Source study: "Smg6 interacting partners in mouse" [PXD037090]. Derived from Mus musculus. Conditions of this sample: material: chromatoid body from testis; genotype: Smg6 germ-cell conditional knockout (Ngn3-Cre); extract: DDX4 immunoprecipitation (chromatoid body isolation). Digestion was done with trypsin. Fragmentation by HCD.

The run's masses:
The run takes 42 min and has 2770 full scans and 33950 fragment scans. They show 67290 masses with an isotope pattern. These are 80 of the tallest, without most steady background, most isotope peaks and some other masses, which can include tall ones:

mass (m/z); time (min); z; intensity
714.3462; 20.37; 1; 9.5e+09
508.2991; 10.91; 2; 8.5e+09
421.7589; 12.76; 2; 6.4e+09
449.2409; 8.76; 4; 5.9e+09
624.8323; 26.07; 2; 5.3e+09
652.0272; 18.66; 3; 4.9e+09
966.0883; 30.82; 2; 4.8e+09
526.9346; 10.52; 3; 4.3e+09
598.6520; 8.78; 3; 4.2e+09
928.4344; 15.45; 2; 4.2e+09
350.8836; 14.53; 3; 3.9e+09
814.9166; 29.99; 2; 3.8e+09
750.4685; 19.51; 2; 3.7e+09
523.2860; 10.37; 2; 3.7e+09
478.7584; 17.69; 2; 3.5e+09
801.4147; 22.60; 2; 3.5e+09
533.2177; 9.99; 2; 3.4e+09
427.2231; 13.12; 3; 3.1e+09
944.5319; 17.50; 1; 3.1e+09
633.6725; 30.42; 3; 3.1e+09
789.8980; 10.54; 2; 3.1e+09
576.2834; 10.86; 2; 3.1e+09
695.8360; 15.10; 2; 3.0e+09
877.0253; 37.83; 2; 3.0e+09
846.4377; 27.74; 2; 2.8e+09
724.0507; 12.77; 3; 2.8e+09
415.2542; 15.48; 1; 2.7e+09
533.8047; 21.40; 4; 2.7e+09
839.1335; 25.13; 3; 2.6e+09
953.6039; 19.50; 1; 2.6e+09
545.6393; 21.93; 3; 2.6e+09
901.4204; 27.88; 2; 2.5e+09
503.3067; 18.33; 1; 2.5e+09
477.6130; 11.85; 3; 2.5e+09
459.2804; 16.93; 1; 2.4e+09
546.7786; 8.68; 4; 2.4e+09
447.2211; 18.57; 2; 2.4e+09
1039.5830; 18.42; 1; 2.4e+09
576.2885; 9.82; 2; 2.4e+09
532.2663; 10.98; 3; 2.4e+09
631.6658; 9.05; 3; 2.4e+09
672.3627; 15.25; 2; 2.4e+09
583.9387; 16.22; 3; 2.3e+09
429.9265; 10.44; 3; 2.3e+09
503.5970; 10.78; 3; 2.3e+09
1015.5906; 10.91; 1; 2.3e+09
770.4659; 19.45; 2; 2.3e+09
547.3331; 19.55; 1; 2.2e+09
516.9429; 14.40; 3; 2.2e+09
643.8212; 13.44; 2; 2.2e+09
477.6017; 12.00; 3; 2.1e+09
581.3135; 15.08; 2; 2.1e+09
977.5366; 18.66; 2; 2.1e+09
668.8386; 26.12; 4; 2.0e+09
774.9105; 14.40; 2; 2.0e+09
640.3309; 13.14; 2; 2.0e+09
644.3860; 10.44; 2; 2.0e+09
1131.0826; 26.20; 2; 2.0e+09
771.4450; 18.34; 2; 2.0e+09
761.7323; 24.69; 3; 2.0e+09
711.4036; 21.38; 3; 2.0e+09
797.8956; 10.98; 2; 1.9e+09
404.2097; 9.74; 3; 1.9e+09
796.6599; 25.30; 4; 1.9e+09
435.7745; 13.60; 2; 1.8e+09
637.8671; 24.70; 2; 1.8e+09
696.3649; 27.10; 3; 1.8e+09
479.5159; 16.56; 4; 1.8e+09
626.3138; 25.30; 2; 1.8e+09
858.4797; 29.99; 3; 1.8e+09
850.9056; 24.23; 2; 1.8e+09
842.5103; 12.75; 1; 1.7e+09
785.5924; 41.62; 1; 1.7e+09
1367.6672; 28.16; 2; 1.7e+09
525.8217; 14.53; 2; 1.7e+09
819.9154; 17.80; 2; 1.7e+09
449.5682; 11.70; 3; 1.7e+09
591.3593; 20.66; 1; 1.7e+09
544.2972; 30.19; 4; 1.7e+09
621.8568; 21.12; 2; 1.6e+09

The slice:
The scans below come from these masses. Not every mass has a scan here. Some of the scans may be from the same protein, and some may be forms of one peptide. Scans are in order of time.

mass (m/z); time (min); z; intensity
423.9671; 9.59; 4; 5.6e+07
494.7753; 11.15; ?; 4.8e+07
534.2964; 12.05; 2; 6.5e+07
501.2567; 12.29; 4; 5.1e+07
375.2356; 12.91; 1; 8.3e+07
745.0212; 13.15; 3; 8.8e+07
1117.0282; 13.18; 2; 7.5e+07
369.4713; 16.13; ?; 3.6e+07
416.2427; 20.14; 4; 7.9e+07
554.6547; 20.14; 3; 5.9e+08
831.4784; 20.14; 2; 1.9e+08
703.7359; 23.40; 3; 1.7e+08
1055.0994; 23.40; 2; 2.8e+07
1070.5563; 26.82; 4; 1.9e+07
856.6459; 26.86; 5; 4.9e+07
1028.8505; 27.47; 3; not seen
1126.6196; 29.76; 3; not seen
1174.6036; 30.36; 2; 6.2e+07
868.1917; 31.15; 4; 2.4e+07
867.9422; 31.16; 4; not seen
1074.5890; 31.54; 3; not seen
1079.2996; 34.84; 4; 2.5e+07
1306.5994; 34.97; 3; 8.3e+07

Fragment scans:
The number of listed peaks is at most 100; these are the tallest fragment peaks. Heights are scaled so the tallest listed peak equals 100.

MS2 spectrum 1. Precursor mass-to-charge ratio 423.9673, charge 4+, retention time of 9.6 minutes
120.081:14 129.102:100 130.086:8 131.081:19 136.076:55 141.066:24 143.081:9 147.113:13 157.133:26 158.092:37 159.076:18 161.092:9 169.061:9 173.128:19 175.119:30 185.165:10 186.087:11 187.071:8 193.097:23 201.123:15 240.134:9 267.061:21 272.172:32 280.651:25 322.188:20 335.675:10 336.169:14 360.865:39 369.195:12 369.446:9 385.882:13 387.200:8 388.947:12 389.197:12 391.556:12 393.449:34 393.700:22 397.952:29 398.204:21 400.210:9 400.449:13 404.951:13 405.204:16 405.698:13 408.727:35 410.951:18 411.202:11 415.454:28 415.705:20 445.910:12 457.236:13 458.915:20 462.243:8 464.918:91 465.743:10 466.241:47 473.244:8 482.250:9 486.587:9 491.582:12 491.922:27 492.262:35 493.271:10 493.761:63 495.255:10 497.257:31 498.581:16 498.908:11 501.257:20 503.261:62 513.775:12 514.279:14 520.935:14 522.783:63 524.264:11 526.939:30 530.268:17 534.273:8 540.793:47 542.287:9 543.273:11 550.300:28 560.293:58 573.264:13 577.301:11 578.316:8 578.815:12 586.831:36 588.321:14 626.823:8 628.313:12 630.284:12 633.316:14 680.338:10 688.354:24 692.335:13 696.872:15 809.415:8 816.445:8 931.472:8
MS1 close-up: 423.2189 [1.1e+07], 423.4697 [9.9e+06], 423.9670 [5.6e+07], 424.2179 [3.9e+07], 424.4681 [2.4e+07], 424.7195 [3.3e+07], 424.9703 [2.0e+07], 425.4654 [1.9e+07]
Possible sequences:
* NADGYKLDKQHTFR (99%)
Peak identities: 120.081 is immonium F, 136.076 is immonium Y, 158.092 is a2, 169.061 is b2-NH3, 175.119 is y1, 186.087 is b2, 280.651 is y4²⁺, 322.188 is y2, 335.675 is y5-H2O²⁺, 336.169 is y5-NH3²⁺, 391.556 is y9³⁺, 400.210 is y6-NH3²⁺, 408.727 is y6²⁺, 445.910 is y10³⁺, 457.236 is y7-H2O²⁺, 464.918 is y11³⁺, 466.241 is y7²⁺, 513.775 is y8-H2O²⁺, 514.279 is y8-H2O²⁺+i, 522.783 is y8²⁺, 526.939 is y13³⁺, 542.287 is y4-H2O, 560.293 is y4, 578.316 is y9-NH3²⁺, 578.815 is y9-NH3²⁺+i, 586.831 is y9²⁺, 688.354 is y5, 696.872 is y11²⁺, 816.445 is y6, 931.472 is y7

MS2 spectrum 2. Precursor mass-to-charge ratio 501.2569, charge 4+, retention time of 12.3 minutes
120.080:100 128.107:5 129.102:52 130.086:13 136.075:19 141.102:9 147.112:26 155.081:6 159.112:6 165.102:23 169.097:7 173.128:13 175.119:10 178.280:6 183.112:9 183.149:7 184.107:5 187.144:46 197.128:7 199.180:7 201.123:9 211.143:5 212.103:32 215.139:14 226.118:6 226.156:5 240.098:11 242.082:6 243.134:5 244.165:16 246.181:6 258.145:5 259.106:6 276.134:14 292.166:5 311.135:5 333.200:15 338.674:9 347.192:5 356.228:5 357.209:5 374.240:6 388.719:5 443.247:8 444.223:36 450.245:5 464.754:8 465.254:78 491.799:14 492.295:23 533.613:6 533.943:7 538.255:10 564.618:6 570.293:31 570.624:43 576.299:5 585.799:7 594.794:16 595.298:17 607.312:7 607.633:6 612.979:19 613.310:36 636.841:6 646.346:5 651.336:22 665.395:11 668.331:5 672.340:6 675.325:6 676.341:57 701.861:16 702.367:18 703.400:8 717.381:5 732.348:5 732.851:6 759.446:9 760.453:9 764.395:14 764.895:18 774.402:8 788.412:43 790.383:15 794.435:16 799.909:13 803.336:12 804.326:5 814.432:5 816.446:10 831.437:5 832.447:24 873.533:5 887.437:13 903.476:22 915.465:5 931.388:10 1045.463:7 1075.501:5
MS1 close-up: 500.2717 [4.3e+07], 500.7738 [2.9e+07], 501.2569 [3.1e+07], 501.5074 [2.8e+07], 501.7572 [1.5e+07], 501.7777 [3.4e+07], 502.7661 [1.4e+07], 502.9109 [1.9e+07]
Possible sequences:
* FQQAGYRDEIEYKQVK (99%)
Peak identities: 120.080 is immonium F, 129.102 is y1-H2O, 130.086 is y1-NH3, 136.075 is immonium Y, 147.112 is y1, 246.181 is y2, 259.106 is b2-NH3, 276.134 is b2, 333.200 is y5²⁺, 356.228 is y3-H2O, 357.209 is y3-NH3, 374.240 is y3, 388.719 is y6-H2O²⁺, 533.613 is y13³⁺, 533.943 is y13³⁺+i, 576.299 is y9²⁺, 665.395 is y5, 764.395 is y12²⁺, 764.895 is y12²⁺+i, 794.435 is y6, 799.909 is y13²⁺

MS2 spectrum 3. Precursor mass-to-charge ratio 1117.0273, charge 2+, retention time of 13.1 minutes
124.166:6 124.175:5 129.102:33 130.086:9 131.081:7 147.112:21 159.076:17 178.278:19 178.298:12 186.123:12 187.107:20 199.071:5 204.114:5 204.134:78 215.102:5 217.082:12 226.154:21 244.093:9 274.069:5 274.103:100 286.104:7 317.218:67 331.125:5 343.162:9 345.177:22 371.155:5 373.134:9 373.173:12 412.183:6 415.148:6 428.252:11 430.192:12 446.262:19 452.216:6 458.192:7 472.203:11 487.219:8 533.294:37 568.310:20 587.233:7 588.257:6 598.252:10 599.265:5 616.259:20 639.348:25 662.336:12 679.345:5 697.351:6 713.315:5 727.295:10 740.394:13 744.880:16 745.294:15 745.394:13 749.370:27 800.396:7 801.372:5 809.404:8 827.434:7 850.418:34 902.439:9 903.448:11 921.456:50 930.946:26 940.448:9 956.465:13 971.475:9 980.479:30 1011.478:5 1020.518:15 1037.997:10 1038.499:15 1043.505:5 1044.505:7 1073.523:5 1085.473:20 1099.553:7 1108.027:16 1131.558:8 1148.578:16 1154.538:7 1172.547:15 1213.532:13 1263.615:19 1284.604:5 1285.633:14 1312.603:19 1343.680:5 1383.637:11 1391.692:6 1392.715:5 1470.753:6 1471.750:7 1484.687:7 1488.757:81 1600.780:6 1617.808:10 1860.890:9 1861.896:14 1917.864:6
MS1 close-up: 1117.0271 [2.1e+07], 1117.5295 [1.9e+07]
Possible sequences:
* SADVGGEEPKDQVATSESELGK (99%)
Peak identities: 129.102 is y1-H2O, 130.086 is y1-NH3, 131.081 is a2, 147.112 is y1, 159.076 is b2, 186.123 is y2-H2O, 187.107 is y2-NH3, 199.071 is int SE-H2O, 204.134 is y2, 215.102 is int DV, 217.082 is int SE, 226.154 is int PK, 244.093 is int DQ, 274.103 is b3, 317.218 is y3, 343.162 is int DQV, 345.177 is a4, 373.134 is int GGEE, 373.173 is b4, 412.183 is b5-H2O, 428.252 is y4-H2O, 430.192 is b5, 446.262 is y4, 487.219 is b6, 533.294 is y5, 568.310 is int PKDQV, 598.252 is b7-H2O, 616.259 is b7, 639.348 is int PKDQVA, 662.336 is y6, 727.295 is b8-H2O, 744.880 is y14²⁺, 745.294 is b8, 749.370 is y7, 800.396 is y15-H2O²⁺, 809.404 is y15²⁺, 850.418 is y8, 902.439 is y17²⁺, 903.448 is y9-H2O, 921.456 is y9, 930.946 is y18²⁺, 971.475 is y19-H2O²⁺, 980.479 is y19²⁺, 1020.518 is y10, 1037.997 is y20²⁺, 1038.499 is y20²⁺+i, 1073.523 is y21²⁺, 1085.473 is b11, 1108.027 is parent-H2O²⁺, 1131.558 is y11-NH3, 1148.578 is y11, 1213.532 is b12, 1263.615 is y12, 1284.604 is a13, 1312.603 is b13, 1383.637 is b14, 1391.692 is y13, 1470.753 is y14-H2O, 1471.750 is y14-NH3, 1484.687 is b15, 1488.757 is y14, 1600.780 is y15-NH3, 1617.808 is y15, 1860.890 is y18, 1861.896 is y18+i

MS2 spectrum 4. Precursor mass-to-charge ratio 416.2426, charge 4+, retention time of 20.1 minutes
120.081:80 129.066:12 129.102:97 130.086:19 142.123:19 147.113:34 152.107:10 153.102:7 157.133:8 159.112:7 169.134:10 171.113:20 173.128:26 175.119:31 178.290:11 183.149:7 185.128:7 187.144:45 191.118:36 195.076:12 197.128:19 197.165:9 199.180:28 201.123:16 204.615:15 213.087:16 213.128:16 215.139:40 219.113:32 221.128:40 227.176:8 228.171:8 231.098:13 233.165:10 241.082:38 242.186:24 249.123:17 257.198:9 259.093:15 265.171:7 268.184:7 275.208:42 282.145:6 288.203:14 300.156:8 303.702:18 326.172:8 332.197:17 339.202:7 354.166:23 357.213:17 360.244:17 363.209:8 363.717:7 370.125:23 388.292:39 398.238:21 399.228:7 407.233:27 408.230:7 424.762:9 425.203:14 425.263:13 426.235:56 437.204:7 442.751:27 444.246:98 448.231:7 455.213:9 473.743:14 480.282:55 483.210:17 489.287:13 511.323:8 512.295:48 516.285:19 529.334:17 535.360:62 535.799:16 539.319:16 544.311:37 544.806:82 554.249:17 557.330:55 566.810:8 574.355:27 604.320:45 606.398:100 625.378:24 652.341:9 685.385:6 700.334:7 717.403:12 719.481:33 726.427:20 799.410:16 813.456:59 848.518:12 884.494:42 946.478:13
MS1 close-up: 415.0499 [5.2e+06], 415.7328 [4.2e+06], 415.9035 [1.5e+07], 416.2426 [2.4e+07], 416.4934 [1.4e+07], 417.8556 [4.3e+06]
Possible sequences:
* KVESLQEEIAFLKK (99%)
Peak identities: 120.081 is immonium F, 129.102 is y1-H2O, 130.086 is y1-NH3, 147.113 is y1, 228.171 is b2, 257.198 is y2-H2O, 268.184 is y4²⁺, 275.208 is y2, 303.702 is y5²⁺, 332.197 is int IAF, 339.202 is b3-H2O, 357.213 is b3, 360.244 is y6²⁺, 388.292 is y3, 424.762 is y7²⁺, 426.235 is b4-H2O, 444.246 is b4, 480.282 is y8-H2O²⁺, 489.287 is y8²⁺, 529.334 is a5, 535.360 is y4, 539.319 is b5-H2O, 544.311 is y9-H2O²⁺, 544.806 is y9-NH3²⁺, 557.330 is b5, 606.398 is y5, 685.385 is b6, 719.481 is y6, 848.518 is y7
Apparently also in the isolation window: LTFASTLSHLR, charge 3, m/z 415.90; its peaks: 175.119 is y1, 215.139 is b2, 288.203 is y2, 425.263 is y3, 512.295 is y4, 625.378 is y5, 726.427 is y6, 813.456 is y7, 884.494 is y8

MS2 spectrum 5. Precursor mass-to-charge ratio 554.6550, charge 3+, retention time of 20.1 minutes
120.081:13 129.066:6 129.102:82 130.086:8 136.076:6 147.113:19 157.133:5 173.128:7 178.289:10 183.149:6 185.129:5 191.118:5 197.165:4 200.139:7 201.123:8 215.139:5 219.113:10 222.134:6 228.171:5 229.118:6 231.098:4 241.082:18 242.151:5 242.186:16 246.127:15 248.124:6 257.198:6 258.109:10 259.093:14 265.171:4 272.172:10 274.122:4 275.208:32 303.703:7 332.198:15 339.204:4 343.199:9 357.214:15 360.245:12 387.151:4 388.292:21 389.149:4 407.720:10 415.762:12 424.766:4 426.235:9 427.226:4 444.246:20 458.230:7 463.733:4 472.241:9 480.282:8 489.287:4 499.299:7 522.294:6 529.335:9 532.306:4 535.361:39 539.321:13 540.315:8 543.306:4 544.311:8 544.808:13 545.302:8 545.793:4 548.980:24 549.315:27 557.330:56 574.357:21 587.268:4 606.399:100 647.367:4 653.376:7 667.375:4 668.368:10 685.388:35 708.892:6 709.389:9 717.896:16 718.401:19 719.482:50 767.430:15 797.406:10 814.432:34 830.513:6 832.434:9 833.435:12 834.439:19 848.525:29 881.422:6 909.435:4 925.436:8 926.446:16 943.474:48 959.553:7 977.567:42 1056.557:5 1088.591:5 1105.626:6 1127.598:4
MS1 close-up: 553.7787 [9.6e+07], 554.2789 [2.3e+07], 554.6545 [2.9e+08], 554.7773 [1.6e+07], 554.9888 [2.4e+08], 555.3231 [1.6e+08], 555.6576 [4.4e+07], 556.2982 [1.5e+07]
The same neutral mass as scan 4, at another charge and at about the same time. Recurring here: that scan's y4, y5, y5²⁺, y6, y6²⁺, y7, y7²⁺ and y8²⁺.
Possible sequences:
* KVESLQEEIAFLKK (99%)
Peak identities: 120.081 is immonium F, 129.102 is y1-H2O, 130.086 is y1-NH3, 147.113 is y1, 157.133 is int IA-CO, 173.128 is int SL-CO, 185.129 is int IA, 191.118 is int AF-CO, 201.123 is int SL, 219.113 is int AF, 228.171 is b2, 229.118 is int VE, 231.098 is int EE-CO, 241.082 is int EE-H2O, 242.151 is int LQ, 242.186 is int LK, 257.198 is y2-H2O, 258.109 is int QE, 259.093 is int EE, 275.208 is y2, 303.703 is y5²⁺, 332.198 is int IAF, 339.204 is b3-H2O, 343.199 is b6²⁺, 357.214 is b3, 360.245 is y6²⁺, 387.151 is int QEE, 388.292 is y3, 407.720 is b7²⁺, 415.762 is y7-H2O²⁺, 424.766 is y7²⁺, 426.235 is b4-H2O, 444.246 is b4, 463.733 is b8-NH3²⁺, 472.241 is b8²⁺, 480.282 is y8-H2O²⁺, 489.287 is y8²⁺, 529.335 is a5, 535.361 is y4, 539.321 is b5-H2O, 544.311 is y9-H2O²⁺, 544.808 is y9-NH3²⁺, 548.980 is parent-NH3³⁺, 549.315 is parent-NH3³⁺+i, 557.330 is b5, 606.399 is y5, 653.376 is y11²⁺, 667.375 is b6-H2O, 668.368 is b6-NH3, 685.388 is b6, 708.892 is y12-H2O²⁺, 709.389 is y12-NH3²⁺, 717.896 is y12²⁺, 718.401 is y12²⁺+i, 719.482 is y6, 767.430 is y13²⁺, 797.406 is b7-NH3, 814.432 is b7, 830.513 is y7-H2O, 848.525 is y7, 926.446 is b8-NH3, 943.474 is b8, 959.553 is y8-H2O, 977.567 is y8, 1056.557 is b9, 1088.591 is y9-NH3, 1105.626 is y9, 1127.598 is b10

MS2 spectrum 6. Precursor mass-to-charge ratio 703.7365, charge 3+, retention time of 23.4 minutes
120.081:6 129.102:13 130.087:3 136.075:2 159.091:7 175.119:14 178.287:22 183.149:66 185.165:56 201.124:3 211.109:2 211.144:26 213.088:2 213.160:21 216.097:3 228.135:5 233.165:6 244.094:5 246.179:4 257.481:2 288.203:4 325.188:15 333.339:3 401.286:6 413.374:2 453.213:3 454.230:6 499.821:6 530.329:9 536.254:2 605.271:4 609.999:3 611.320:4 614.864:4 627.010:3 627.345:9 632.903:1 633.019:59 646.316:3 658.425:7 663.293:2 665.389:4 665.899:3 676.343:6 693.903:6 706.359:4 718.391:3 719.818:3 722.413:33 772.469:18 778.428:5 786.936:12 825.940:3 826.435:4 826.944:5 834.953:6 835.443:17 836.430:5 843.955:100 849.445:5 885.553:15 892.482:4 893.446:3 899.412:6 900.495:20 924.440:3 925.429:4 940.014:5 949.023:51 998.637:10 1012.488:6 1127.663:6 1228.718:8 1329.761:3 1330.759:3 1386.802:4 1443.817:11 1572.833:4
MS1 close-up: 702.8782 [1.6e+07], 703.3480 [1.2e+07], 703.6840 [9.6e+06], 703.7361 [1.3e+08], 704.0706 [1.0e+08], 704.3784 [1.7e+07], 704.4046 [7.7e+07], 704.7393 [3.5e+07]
Possible sequences:
* LVPINEGGTTELLNKEILR (99%)
Peak identities: 175.119 is y1, 183.149 is int PI-CO, 185.165 is a2, 211.144 is int PI, 213.160 is b2, 216.097 is int GGT, 228.135 is int IN, 244.094 is int NE, 288.203 is y2, 325.188 is int PIN, 401.286 is y3, 454.230 is int PINE, 499.821 is y8²⁺, 530.329 is y4, 614.864 is y10²⁺, 633.019 is y17³⁺, 658.425 is y5, 665.389 is y11²⁺, 693.903 is y12²⁺, 722.413 is y13²⁺, 772.469 is y6, 778.428 is y14-NH3²⁺, 786.936 is y14²⁺, 834.953 is y15-H2O²⁺, 835.443 is y15-NH3²⁺, 843.955 is y15²⁺, 885.553 is y7, 900.495 is y16²⁺, 940.014 is y17-H2O²⁺, 949.023 is y17²⁺, 998.637 is y8, 1228.718 is y10, 1329.761 is y11, 1330.759 is y11+i, 1386.802 is y12, 1443.817 is y13

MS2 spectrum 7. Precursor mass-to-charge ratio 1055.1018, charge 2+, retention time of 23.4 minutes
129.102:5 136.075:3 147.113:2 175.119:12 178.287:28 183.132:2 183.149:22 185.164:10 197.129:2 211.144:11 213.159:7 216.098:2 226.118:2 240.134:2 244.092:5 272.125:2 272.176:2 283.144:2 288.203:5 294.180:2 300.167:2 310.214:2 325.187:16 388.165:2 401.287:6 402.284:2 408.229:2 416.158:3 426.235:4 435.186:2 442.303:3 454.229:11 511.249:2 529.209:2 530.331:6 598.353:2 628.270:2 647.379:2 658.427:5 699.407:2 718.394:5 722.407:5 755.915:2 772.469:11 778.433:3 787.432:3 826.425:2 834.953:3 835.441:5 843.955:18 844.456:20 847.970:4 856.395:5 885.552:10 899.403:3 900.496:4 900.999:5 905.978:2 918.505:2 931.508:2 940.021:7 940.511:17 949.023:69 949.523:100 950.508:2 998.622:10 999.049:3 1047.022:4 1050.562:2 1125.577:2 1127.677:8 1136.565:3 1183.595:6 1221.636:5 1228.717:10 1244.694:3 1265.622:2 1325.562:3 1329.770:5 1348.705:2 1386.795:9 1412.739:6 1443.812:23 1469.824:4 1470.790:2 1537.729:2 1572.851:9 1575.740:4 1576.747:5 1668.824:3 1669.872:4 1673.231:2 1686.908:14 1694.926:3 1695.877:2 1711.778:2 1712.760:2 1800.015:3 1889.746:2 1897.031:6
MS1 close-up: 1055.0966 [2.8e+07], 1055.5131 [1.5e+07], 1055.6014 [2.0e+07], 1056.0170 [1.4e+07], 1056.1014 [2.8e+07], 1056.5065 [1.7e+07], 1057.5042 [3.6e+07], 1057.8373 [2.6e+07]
Same neutral mass as scan 6, in a different charge state and at about the same time. The peaks in common include scan 6's y10, y11, y12, y13, y13²⁺, y15²⁺, y16²⁺ and y17²⁺.
Possible sequences:
* LVPINEGGTTELLNKEILR (99%)
Peak identities: 175.119 is y1, 183.149 is int PI-CO, 185.164 is a2, 197.129 is int VP, 211.144 is int PI, 213.159 is b2, 216.098 is int GGT, 244.092 is int NE, 288.203 is y2, 310.214 is b3, 325.187 is int PIN, 401.287 is y3, 454.229 is int PINE, 511.249 is int PINEG, 530.331 is y4, 658.427 is y5, 722.407 is y13²⁺, 772.469 is y6, 834.953 is y15-H2O²⁺, 835.441 is y15-NH3²⁺, 843.955 is y15²⁺, 844.456 is y15²⁺+i, 885.552 is y7, 900.496 is y16²⁺, 900.999 is y16²⁺+i, 940.021 is y17-H2O²⁺, 940.511 is y17-NH3²⁺, 949.023 is y17²⁺, 949.523 is y17²⁺+i, 998.622 is y8, 1127.677 is y9, 1228.717 is y10, 1329.770 is y11, 1386.795 is y12, 1443.812 is y13, 1572.851 is y14, 1669.872 is y15-NH3, 1686.908 is y15, 1897.031 is y17

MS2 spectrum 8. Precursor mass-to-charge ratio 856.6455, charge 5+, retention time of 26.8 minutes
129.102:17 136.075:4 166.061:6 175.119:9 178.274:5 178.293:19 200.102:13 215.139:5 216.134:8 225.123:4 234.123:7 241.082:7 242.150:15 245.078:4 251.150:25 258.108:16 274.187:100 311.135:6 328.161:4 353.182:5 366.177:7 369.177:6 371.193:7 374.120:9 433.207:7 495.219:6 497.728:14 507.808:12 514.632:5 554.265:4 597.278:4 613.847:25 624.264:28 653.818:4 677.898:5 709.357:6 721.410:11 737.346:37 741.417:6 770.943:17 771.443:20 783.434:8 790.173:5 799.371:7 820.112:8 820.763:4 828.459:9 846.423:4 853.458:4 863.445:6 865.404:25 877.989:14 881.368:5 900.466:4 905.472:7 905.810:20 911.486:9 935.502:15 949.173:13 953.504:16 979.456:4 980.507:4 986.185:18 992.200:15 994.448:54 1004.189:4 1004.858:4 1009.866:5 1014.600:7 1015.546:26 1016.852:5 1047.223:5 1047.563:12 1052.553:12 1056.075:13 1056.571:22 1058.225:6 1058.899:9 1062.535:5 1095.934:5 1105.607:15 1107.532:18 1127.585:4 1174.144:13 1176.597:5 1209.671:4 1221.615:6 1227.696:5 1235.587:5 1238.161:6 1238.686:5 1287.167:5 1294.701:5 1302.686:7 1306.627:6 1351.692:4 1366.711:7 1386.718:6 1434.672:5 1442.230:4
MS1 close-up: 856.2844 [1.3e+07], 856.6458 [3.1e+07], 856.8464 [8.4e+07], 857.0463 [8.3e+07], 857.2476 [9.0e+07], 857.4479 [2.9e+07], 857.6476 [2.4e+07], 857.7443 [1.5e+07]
Possible sequences:
* LHDEEIQELQAQIQEQHVQIDVDVSKPDLTAALRDVR (99%)
Peak identities: 175.119 is y1, 200.102 is int QA, 215.139 is int LT, 216.134 is int SK, 242.150 is int IQ, 245.078 is int DE, 251.150 is b2, 258.108 is int QE, 274.187 is y2, 328.161 is int QAQ, 353.182 is int EIQ-H2O, 366.177 is b3, 369.177 is b6²⁺, 371.193 is int EIQ, 374.120 is int DEE, 433.207 is b7²⁺, 495.219 is b4, 497.728 is b8²⁺, 507.808 is y9²⁺, 554.265 is b9²⁺, 613.847 is y11²⁺, 624.264 is b5, 653.818 is b11²⁺, 677.898 is y12²⁺, 721.410 is y13²⁺, 737.346 is b6, 770.943 is y14²⁺, 771.443 is y14²⁺+i, 783.434 is y7-NH3, 828.459 is y15²⁺, 865.404 is b7, 877.989 is y16²⁺, 911.486 is y24³⁺, 935.502 is y17²⁺, 949.173 is y25³⁺, 994.448 is b8, 1014.600 is y9, 1015.546 is y27³⁺, 1047.563 is y19-NH3²⁺, 1056.075 is y19²⁺, 1056.571 is y19²⁺+i, 1058.225 is y28³⁺, 1095.934 is y29³⁺, 1105.607 is y20²⁺, 1107.532 is b9, 1174.144 is y21²⁺, 1209.671 is y11-NH3, 1235.587 is b10, 1238.161 is y22²⁺, 1302.686 is y23²⁺, 1306.627 is b11, 1366.711 is y24²⁺, 1434.672 is b12

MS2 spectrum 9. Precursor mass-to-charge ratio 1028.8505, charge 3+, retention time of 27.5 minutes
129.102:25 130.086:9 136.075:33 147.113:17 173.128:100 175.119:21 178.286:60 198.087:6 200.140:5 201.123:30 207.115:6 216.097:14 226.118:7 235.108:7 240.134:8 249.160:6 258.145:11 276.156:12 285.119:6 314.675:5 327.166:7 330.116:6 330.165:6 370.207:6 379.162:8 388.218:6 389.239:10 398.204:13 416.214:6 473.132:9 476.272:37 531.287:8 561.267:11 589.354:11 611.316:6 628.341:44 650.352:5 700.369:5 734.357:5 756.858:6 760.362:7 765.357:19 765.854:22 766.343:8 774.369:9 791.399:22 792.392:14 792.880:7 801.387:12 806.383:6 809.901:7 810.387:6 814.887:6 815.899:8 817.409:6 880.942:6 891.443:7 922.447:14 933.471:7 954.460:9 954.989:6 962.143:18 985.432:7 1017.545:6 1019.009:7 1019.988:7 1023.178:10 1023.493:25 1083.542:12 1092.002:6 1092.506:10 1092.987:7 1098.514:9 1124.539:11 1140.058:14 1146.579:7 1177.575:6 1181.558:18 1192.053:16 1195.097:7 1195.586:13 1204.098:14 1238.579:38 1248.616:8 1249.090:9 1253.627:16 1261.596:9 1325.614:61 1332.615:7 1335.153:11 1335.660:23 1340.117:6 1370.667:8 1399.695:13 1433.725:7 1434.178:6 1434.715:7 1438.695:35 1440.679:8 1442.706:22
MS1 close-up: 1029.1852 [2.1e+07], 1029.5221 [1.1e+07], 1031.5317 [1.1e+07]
Possible sequences:
* SISGAYVQNKEFRETVEEGEEIISLEK (99%)
Peak identities: 129.102 is y1-H2O, 130.086 is y1-NH3, 136.075 is immonium Y, 147.113 is y1, 173.128 is a2, 198.087 is int SGA-H2O, 201.123 is b2, 216.097 is int SGA, 258.145 is y2-H2O, 276.156 is y2, 327.166 is b4-H2O, 330.165 is int ETV, 379.162 is int SGAY, 388.218 is a5, 389.239 is y3, 398.204 is b5-H2O, 416.214 is b5, 476.272 is y4, 561.267 is b6-H2O, 589.354 is y5, 880.942 is y15²⁺, 962.143 is y25³⁺, 1017.545 is y9, 1019.009 is y17²⁺, 1023.178 is parent-NH3³⁺, 1140.058 is y19²⁺, 1146.579 is y10, 1177.575 is b11, 1192.053 is b21²⁺, 1195.097 is y20-H2O²⁺, 1195.586 is y20-NH3²⁺, 1204.098 is y20²⁺, 1248.616 is b22²⁺, 1253.627 is y21²⁺, 1335.153 is y22²⁺, 1335.660 is y22²⁺+i, 1340.117 is b24-NH3²⁺, 1370.667 is y23²⁺, 1433.725 is y25-H2O²⁺, 1434.178 is y25-NH3²⁺, 1442.706 is y25²⁺

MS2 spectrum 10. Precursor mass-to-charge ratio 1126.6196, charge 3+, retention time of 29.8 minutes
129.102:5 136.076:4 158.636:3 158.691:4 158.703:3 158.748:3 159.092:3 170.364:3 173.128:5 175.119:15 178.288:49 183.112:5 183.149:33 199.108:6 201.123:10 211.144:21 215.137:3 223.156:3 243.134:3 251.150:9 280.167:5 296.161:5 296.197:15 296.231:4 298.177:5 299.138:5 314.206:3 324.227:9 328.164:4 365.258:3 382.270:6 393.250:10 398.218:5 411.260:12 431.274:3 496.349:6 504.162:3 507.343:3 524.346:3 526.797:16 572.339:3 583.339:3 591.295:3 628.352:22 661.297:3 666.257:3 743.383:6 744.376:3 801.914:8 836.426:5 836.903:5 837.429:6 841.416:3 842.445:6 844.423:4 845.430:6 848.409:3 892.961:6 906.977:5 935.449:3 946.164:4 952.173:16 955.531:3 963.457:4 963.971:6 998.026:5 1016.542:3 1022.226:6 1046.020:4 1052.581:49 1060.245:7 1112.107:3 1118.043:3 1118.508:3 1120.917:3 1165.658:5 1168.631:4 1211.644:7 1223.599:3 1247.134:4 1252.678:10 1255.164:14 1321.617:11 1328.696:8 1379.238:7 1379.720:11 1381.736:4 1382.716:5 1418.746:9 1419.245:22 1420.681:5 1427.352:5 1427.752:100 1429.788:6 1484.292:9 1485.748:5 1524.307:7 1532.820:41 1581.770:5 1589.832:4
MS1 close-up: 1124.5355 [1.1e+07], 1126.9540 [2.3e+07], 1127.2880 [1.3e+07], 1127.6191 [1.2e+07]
Possible sequences:
* ISLPLPTFSSLNLRETNLESLPLVDTHSKR (99%)
Peak identities: 173.128 is a2, 175.119 is y1, 183.112 is b2-H2O, 183.149 is int LP-CO, 199.108 is int PT, 201.123 is b2, 211.144 is int LP, 215.137 is int LE-CO, 243.134 is int LE, 280.167 is int SLP-H2O, 296.197 is b3-H2O, 298.177 is int SLP, 314.206 is b3, 324.227 is int LPL, 393.250 is b4-H2O, 411.260 is b4, 496.349 is a5, 524.346 is b5, 526.797 is y9²⁺, 583.339 is y10²⁺, 628.352 is y5, 743.383 is y6, 842.445 is y7, 955.531 is y8, 998.026 is y17²⁺, 1052.581 is y9, 1165.658 is y10, 1211.644 is y21²⁺, 1252.678 is y11, 1255.164 is y22²⁺, 1328.696 is y23²⁺, 1379.238 is y24²⁺, 1381.736 is y12, 1418.746 is y25-H2O²⁺, 1419.245 is y25-NH3²⁺, 1427.752 is y25²⁺, 1484.292 is y26²⁺, 1524.307 is y27-NH3²⁺, 1532.820 is y27²⁺

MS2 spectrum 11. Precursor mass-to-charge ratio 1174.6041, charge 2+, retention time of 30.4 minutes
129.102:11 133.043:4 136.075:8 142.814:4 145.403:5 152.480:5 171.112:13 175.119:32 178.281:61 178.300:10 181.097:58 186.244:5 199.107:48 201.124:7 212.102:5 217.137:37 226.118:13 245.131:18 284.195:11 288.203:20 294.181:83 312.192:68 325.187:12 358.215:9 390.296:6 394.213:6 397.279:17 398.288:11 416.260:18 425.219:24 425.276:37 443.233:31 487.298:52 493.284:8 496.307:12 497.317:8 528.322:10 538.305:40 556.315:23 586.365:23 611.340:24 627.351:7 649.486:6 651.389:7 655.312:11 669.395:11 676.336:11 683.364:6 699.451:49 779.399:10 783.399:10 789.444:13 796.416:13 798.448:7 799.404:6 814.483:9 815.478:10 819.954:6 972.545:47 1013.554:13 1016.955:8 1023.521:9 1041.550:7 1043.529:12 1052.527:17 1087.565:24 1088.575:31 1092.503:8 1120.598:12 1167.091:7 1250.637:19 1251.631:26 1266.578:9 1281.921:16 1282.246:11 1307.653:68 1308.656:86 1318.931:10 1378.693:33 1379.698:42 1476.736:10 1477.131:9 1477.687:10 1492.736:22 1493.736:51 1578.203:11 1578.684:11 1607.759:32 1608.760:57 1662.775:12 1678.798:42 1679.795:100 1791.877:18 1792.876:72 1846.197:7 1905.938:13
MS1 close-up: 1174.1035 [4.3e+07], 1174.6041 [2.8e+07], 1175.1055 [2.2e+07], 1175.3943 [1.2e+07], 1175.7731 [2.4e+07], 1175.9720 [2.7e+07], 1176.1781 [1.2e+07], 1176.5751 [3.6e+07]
Possible sequences: no reliable match
Part of the spectrum fits: MLPTIIADNAGYDSADLVAQLR, charge 2, m/z 1174.10; its peaks: 175.119 is y1, 245.131 is b2, 288.203 is y2, 416.260 is y3, 443.233 is b4, 487.298 is y4, 556.315 is b5, 586.365 is y5, 699.451 is y6, 814.483 is y7, 972.545 is y9, 1250.637 is y11, 1307.653 is y12, 1378.693 is y13, 1492.736 is y14, 1607.759 is y15, 1678.798 is y16, 1791.877 is y17

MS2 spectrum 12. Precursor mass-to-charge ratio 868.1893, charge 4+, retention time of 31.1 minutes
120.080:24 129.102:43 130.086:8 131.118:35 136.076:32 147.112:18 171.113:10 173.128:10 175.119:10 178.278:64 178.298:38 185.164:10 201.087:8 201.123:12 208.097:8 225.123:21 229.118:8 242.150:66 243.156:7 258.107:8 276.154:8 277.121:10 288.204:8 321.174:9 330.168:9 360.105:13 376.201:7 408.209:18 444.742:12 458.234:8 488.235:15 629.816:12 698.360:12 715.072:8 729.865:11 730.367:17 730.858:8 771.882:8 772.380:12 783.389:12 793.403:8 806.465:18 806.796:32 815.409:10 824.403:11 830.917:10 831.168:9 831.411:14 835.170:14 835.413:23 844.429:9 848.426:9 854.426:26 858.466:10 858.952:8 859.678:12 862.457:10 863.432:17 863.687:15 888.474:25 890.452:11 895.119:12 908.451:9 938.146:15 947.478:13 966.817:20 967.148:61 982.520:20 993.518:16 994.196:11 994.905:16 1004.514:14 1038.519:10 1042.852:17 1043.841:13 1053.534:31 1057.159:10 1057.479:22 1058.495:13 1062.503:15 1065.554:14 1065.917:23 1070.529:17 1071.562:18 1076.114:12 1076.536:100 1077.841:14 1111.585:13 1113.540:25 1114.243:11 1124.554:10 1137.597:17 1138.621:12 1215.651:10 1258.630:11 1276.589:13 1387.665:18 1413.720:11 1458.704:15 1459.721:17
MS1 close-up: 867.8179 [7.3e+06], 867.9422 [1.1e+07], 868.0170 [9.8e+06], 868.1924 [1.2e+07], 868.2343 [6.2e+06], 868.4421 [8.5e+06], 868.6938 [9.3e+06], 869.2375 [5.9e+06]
Possible sequences:
* LQTDISELENRELLEQVAEFEKAEFVSSSK as its M+1 isotope (40%)
* LQTDISELEN(deam)RELLEQVAEFEKAEFVSSSK (35%)
* LQTDISELENRELLEQ(deam)VAEFEKAEFVSSSK (5%)
* something else (20%)
Peak identities, taking the likeliest candidate: 120.080 is immonium F, 129.102 is y1-H2O, 130.086 is y1-NH3, 147.112 is y1, 225.123 is b2-NH3, 242.150 is b2, 321.174 is y3, 330.168 is int TDI, 408.209 is y4, 629.816 is y11²⁺, 729.865 is y13²⁺, 730.367 is y13²⁺+i, 783.389 is y7, 854.426 is y8, 863.432 is parent-H2O⁴⁺, 863.687 is parent-NH3⁴⁺, 947.478 is b16-H2O²⁺, 966.817 is y25³⁺, 967.148 is y25³⁺+i, 982.520 is y9, 1004.514 is y26³⁺, 1042.852 is y27³⁺, 1076.536 is y28³⁺, 1258.630 is y11, 1387.665 is y12, 1458.704 is y13

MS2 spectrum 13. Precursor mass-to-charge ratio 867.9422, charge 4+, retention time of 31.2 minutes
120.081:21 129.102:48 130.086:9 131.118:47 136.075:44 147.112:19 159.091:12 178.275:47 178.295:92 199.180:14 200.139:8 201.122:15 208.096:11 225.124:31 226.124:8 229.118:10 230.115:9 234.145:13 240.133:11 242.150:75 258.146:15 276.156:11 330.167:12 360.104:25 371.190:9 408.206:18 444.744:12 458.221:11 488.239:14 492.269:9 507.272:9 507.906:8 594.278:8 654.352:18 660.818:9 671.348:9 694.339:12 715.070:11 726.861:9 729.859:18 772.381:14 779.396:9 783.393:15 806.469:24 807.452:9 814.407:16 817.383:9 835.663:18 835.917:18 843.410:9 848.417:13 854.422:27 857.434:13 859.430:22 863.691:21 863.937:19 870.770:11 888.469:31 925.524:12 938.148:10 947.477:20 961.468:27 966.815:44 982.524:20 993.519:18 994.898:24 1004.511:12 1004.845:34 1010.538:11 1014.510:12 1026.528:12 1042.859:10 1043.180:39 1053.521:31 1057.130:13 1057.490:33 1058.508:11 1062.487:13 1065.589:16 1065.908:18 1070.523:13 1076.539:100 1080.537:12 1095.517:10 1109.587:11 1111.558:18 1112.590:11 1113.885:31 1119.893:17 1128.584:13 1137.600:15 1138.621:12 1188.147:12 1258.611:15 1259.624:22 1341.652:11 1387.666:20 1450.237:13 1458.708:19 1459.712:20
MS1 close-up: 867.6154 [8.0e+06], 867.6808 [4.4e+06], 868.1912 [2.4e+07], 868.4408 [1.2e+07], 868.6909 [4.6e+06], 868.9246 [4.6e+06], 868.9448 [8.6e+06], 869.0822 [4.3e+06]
Possible sequences:
* LQTDISELENRELLEQVAEFEKAEFVSSSK (99%)
Peak identities: 120.081 is immonium F, 129.102 is y1-H2O, 130.086 is y1-NH3, 147.112 is y1, 225.124 is b2-NH3, 234.145 is y2, 242.150 is b2, 330.167 is int TDI, 371.190 is y10³⁺, 408.206 is y4, 458.221 is b4, 507.272 is y5, 654.352 is y6, 694.339 is y12²⁺, 729.859 is y13²⁺, 779.396 is y14²⁺, 783.393 is y7, 843.410 is y15²⁺, 854.422 is y8, 863.691 is parent-NH3⁴⁺, 863.937 is parent-NH3⁴⁺+i, 947.477 is b16-H2O²⁺, 966.815 is y25³⁺, 982.524 is y9, 1004.511 is y26³⁺, 1004.845 is y26³⁺+i, 1042.859 is y27³⁺, 1076.539 is y28³⁺, 1111.558 is y10, 1258.611 is y11, 1259.624 is y11+i, 1387.666 is y12, 1458.708 is y13, 1459.712 is y13+i

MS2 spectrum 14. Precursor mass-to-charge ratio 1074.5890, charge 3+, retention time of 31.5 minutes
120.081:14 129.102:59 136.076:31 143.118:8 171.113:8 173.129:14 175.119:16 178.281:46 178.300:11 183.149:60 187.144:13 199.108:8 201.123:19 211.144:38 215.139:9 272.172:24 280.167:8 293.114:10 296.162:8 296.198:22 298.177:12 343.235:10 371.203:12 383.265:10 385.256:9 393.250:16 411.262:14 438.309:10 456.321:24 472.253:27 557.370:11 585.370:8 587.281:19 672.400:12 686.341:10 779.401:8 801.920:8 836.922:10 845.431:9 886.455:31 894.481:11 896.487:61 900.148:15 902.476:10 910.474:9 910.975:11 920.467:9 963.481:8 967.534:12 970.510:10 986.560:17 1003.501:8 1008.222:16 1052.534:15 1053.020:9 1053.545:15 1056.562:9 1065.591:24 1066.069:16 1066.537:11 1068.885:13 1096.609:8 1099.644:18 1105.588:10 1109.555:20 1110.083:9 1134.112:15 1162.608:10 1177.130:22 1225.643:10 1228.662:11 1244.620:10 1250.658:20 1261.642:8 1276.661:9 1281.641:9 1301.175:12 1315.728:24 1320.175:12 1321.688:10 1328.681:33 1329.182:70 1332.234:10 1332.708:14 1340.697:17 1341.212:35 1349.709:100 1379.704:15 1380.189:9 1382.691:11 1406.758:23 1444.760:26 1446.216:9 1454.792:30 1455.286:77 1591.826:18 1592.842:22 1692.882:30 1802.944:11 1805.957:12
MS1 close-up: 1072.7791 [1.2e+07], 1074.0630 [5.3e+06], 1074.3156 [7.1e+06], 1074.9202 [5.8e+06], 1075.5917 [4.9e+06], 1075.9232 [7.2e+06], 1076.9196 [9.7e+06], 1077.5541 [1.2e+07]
Relative to scan 10, this peptide measures about 156.09 Da lighter. Recurring here: scan 10's b2 and b4. Shifted by that mass: scan 10's y5 to 472.253 (y4 here), y6 to 587.281 (y5 here), y7 to 686.341 (y6 here), y9 to 896.487 (y8 here), y11 to 1096.609 (y10 here).
Possible sequences:
* ISLPLPTFSSLNLRETNLESLPLVDTHSK (99%)
Peak identities: 120.081 is immonium F, 129.102 is y1-H2O, 173.129 is a2, 201.123 is b2, 280.167 is int SLP-H2O, 296.198 is b3-H2O, 298.177 is int SLP, 371.203 is y3, 383.265 is a4, 393.250 is b4-H2O, 411.262 is b4, 472.253 is y4, 587.281 is y5, 686.341 is y6, 896.487 is y8, 910.975 is y16-H2O²⁺, 967.534 is y17-H2O²⁺, 1096.609 is y10, 1177.130 is y21²⁺, 1225.643 is y11, 1250.658 is y22²⁺, 1301.175 is y23²⁺, 1321.688 is y12-NH3, 1340.697 is y24-H2O²⁺, 1341.212 is y24-NH3²⁺, 1349.709 is y24²⁺, 1454.792 is y26²⁺, 1455.286 is y26²⁺+i

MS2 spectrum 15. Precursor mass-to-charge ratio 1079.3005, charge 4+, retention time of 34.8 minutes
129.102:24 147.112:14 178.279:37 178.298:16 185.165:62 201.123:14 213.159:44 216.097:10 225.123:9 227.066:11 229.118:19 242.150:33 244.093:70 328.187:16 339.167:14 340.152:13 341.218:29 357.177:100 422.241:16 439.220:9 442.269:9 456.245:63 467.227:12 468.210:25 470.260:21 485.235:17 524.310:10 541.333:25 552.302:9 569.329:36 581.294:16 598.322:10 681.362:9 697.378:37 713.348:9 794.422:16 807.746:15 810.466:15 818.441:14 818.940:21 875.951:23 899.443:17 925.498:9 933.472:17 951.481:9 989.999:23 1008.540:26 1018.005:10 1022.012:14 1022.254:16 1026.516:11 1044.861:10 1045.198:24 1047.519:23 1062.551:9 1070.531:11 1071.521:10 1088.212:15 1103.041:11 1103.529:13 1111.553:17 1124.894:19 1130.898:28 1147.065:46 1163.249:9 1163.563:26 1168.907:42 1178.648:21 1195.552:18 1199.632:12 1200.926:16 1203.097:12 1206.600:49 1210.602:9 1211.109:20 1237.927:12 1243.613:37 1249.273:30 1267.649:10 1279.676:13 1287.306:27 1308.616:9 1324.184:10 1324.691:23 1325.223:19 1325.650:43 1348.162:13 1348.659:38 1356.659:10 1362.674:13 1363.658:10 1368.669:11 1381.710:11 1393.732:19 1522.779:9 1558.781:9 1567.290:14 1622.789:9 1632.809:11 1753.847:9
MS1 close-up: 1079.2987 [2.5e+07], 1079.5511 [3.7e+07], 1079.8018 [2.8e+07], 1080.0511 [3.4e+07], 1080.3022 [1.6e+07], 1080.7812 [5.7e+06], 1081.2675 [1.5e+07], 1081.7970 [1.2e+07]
Possible sequences:
* VLQDLQLDQENQQDLLKAQDLDDLENTVATLRSEFQK (99%)
Peak identities: 129.102 is y1-H2O, 147.112 is y1, 185.165 is a2, 201.123 is int TV, 213.159 is b2, 216.097 is int NT, 229.118 is int DL, 242.150 is int LQ, 244.093 is int QD, 341.218 is b3, 357.177 is int LQD, 422.241 is y3, 439.220 is b4-NH3, 456.245 is b4, 470.260 is int LQDL, 485.235 is int QDLQ, 541.333 is a5, 552.302 is b5-NH3, 569.329 is b5, 697.378 is b6, 794.422 is y6, 807.746 is y21³⁺, 810.466 is b7, 818.441 is y14²⁺, 818.940 is y14²⁺+i, 875.951 is y15²⁺, 925.498 is b8, 933.472 is y16²⁺, 989.999 is y17²⁺, 1008.540 is y8, 1044.861 is y27³⁺, 1045.198 is y27³⁺+i, 1047.519 is y18²⁺, 1062.551 is y9-NH3, 1103.041 is y19-NH3²⁺, 1111.553 is y19²⁺, 1147.065 is y20²⁺, 1168.907 is y30³⁺, 1178.648 is y10, 1206.600 is y31³⁺, 1211.109 is y21²⁺, 1249.273 is y32³⁺, 1267.649 is y22²⁺, 1324.184 is y23²⁺, 1324.691 is y23²⁺+i, 1381.710 is y24²⁺, 1393.732 is y12, 1522.779 is y13, 1622.789 is y28-NH3²⁺

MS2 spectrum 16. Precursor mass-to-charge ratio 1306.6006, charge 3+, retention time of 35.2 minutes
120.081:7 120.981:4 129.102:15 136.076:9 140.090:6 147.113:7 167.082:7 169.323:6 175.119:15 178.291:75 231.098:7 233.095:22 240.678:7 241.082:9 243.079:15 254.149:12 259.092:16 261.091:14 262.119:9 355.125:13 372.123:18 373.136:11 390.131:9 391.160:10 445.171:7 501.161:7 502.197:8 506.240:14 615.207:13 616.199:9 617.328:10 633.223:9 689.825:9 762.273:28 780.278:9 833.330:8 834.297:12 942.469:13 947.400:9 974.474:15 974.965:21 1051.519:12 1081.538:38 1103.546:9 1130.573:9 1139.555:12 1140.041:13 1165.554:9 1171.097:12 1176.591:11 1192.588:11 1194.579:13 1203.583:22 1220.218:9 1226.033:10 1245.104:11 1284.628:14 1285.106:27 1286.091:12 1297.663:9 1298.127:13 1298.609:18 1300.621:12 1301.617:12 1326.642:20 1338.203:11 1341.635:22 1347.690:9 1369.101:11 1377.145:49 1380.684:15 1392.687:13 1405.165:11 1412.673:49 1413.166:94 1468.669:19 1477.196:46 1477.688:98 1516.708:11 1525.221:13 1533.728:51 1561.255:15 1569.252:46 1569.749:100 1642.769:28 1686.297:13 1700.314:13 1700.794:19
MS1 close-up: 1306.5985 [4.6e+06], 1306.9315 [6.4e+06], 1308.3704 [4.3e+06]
Possible sequences:
* EMEENFALEAANYQDTIGRLQDEIQNMKEEMAR as its M+1 isotope (90%)
Peak identities: 120.081 is immonium F, 136.076 is immonium Y, 175.119 is y1, 233.095 is a2, 243.079 is b2-H2O, 261.091 is b2, 355.125 is int EEN-H2O, 372.123 is b3-H2O, 373.136 is int EEN, 390.131 is b3, 391.160 is int ENF, 501.161 is b4-H2O, 506.240 is y4, 615.207 is b5-H2O, 616.199 is b5-NH3, 633.223 is b5, 689.825 is y11²⁺, 762.273 is b6-H2O, 780.278 is b6, 834.297 is b7-NH3, 974.474 is y16²⁺, 1081.538 is y18²⁺, 1194.579 is y20-NH3²⁺, 1284.628 is y21²⁺, 1341.635 is y22²⁺, 1377.145 is y23²⁺, 1412.673 is y24²⁺, 1413.166 is y24²⁺+i, 1468.669 is y25-NH3²⁺, 1477.196 is y25²⁺, 1477.688 is y25²⁺+i, 1525.221 is y26-NH3²⁺, 1533.728 is y26²⁺, 1569.252 is y27²⁺, 1569.749 is y27²⁺+i, 1642.769 is y28²⁺

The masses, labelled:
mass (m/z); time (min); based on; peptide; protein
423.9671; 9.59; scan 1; NADGYKLDKQHTFR; Eif3b
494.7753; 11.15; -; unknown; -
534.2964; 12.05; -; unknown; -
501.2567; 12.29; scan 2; FQQAGYRDEIEYKQVK; Meig1
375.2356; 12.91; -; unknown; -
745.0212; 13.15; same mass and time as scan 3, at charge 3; SADVGGEEPKDQVATSESELGK; Nasp
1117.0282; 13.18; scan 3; SADVGGEEPKDQVATSESELGK; Nasp
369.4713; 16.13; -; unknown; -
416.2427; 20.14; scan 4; KVESLQEEIAFLKK; Vim
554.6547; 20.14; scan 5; KVESLQEEIAFLKK; Vim
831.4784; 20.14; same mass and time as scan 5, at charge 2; KVESLQEEIAFLKK; Vim
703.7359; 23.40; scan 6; LVPINEGGTTELLNKEILR; Lztfl1
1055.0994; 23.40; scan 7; LVPINEGGTTELLNKEILR; Lztfl1
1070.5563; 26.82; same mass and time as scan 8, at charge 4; LHDEEIQELQAQIQEQHVQIDVDVSKPDLTAALRDVR; Vim
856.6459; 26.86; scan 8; LHDEEIQELQAQIQEQHVQIDVDVSKPDLTAALRDVR; Vim
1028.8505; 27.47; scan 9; SISGAYVQNKEFRETVEEGEEIISLEK; Nasp
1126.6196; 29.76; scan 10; ISLPLPTFSSLNLRETNLESLPLVDTHSKR; Vim
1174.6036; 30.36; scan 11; unknown; -
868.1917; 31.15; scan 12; LQTDISELENRELLEQVAEFEKAEFVSSSK as its M+1 isotope (modification uncertain); Lztfl1
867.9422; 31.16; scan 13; LQTDISELENRELLEQVAEFEKAEFVSSSK; Lztfl1
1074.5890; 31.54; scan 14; ISLPLPTFSSLNLRETNLESLPLVDTHSK; Vim
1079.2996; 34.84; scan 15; VLQDLQLDQENQQDLLKAQDLDDLENTVATLRSEFQK; Lztfl1
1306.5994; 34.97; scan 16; EMEENFALEAANYQDTIGRLQDEIQNMKEEMAR as its M+1 isotope; Vim

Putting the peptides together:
- Scans 3 and 9: 2 peptides of Nuclear autoantigenic sperm protein (Nasp, Q99MD9). These scans cover residues 242-268 and 304-325 of its 773 residues.
- Scans 4, 5, 8, 10, 14 and 16: 5 peptides of Vimentin (Vim, P20152). These scans cover residues 223-273, 346-378 and 411-440 of its 466 residues.
- Scans 6, 7, 12, 13 and 15: 3 peptides of Leucine zipper transcription factor-like protein 1 (Lztfl1, Q9JHQ5). These scans cover residues 98-127, 138-156 and 188-224 of its 299 residues.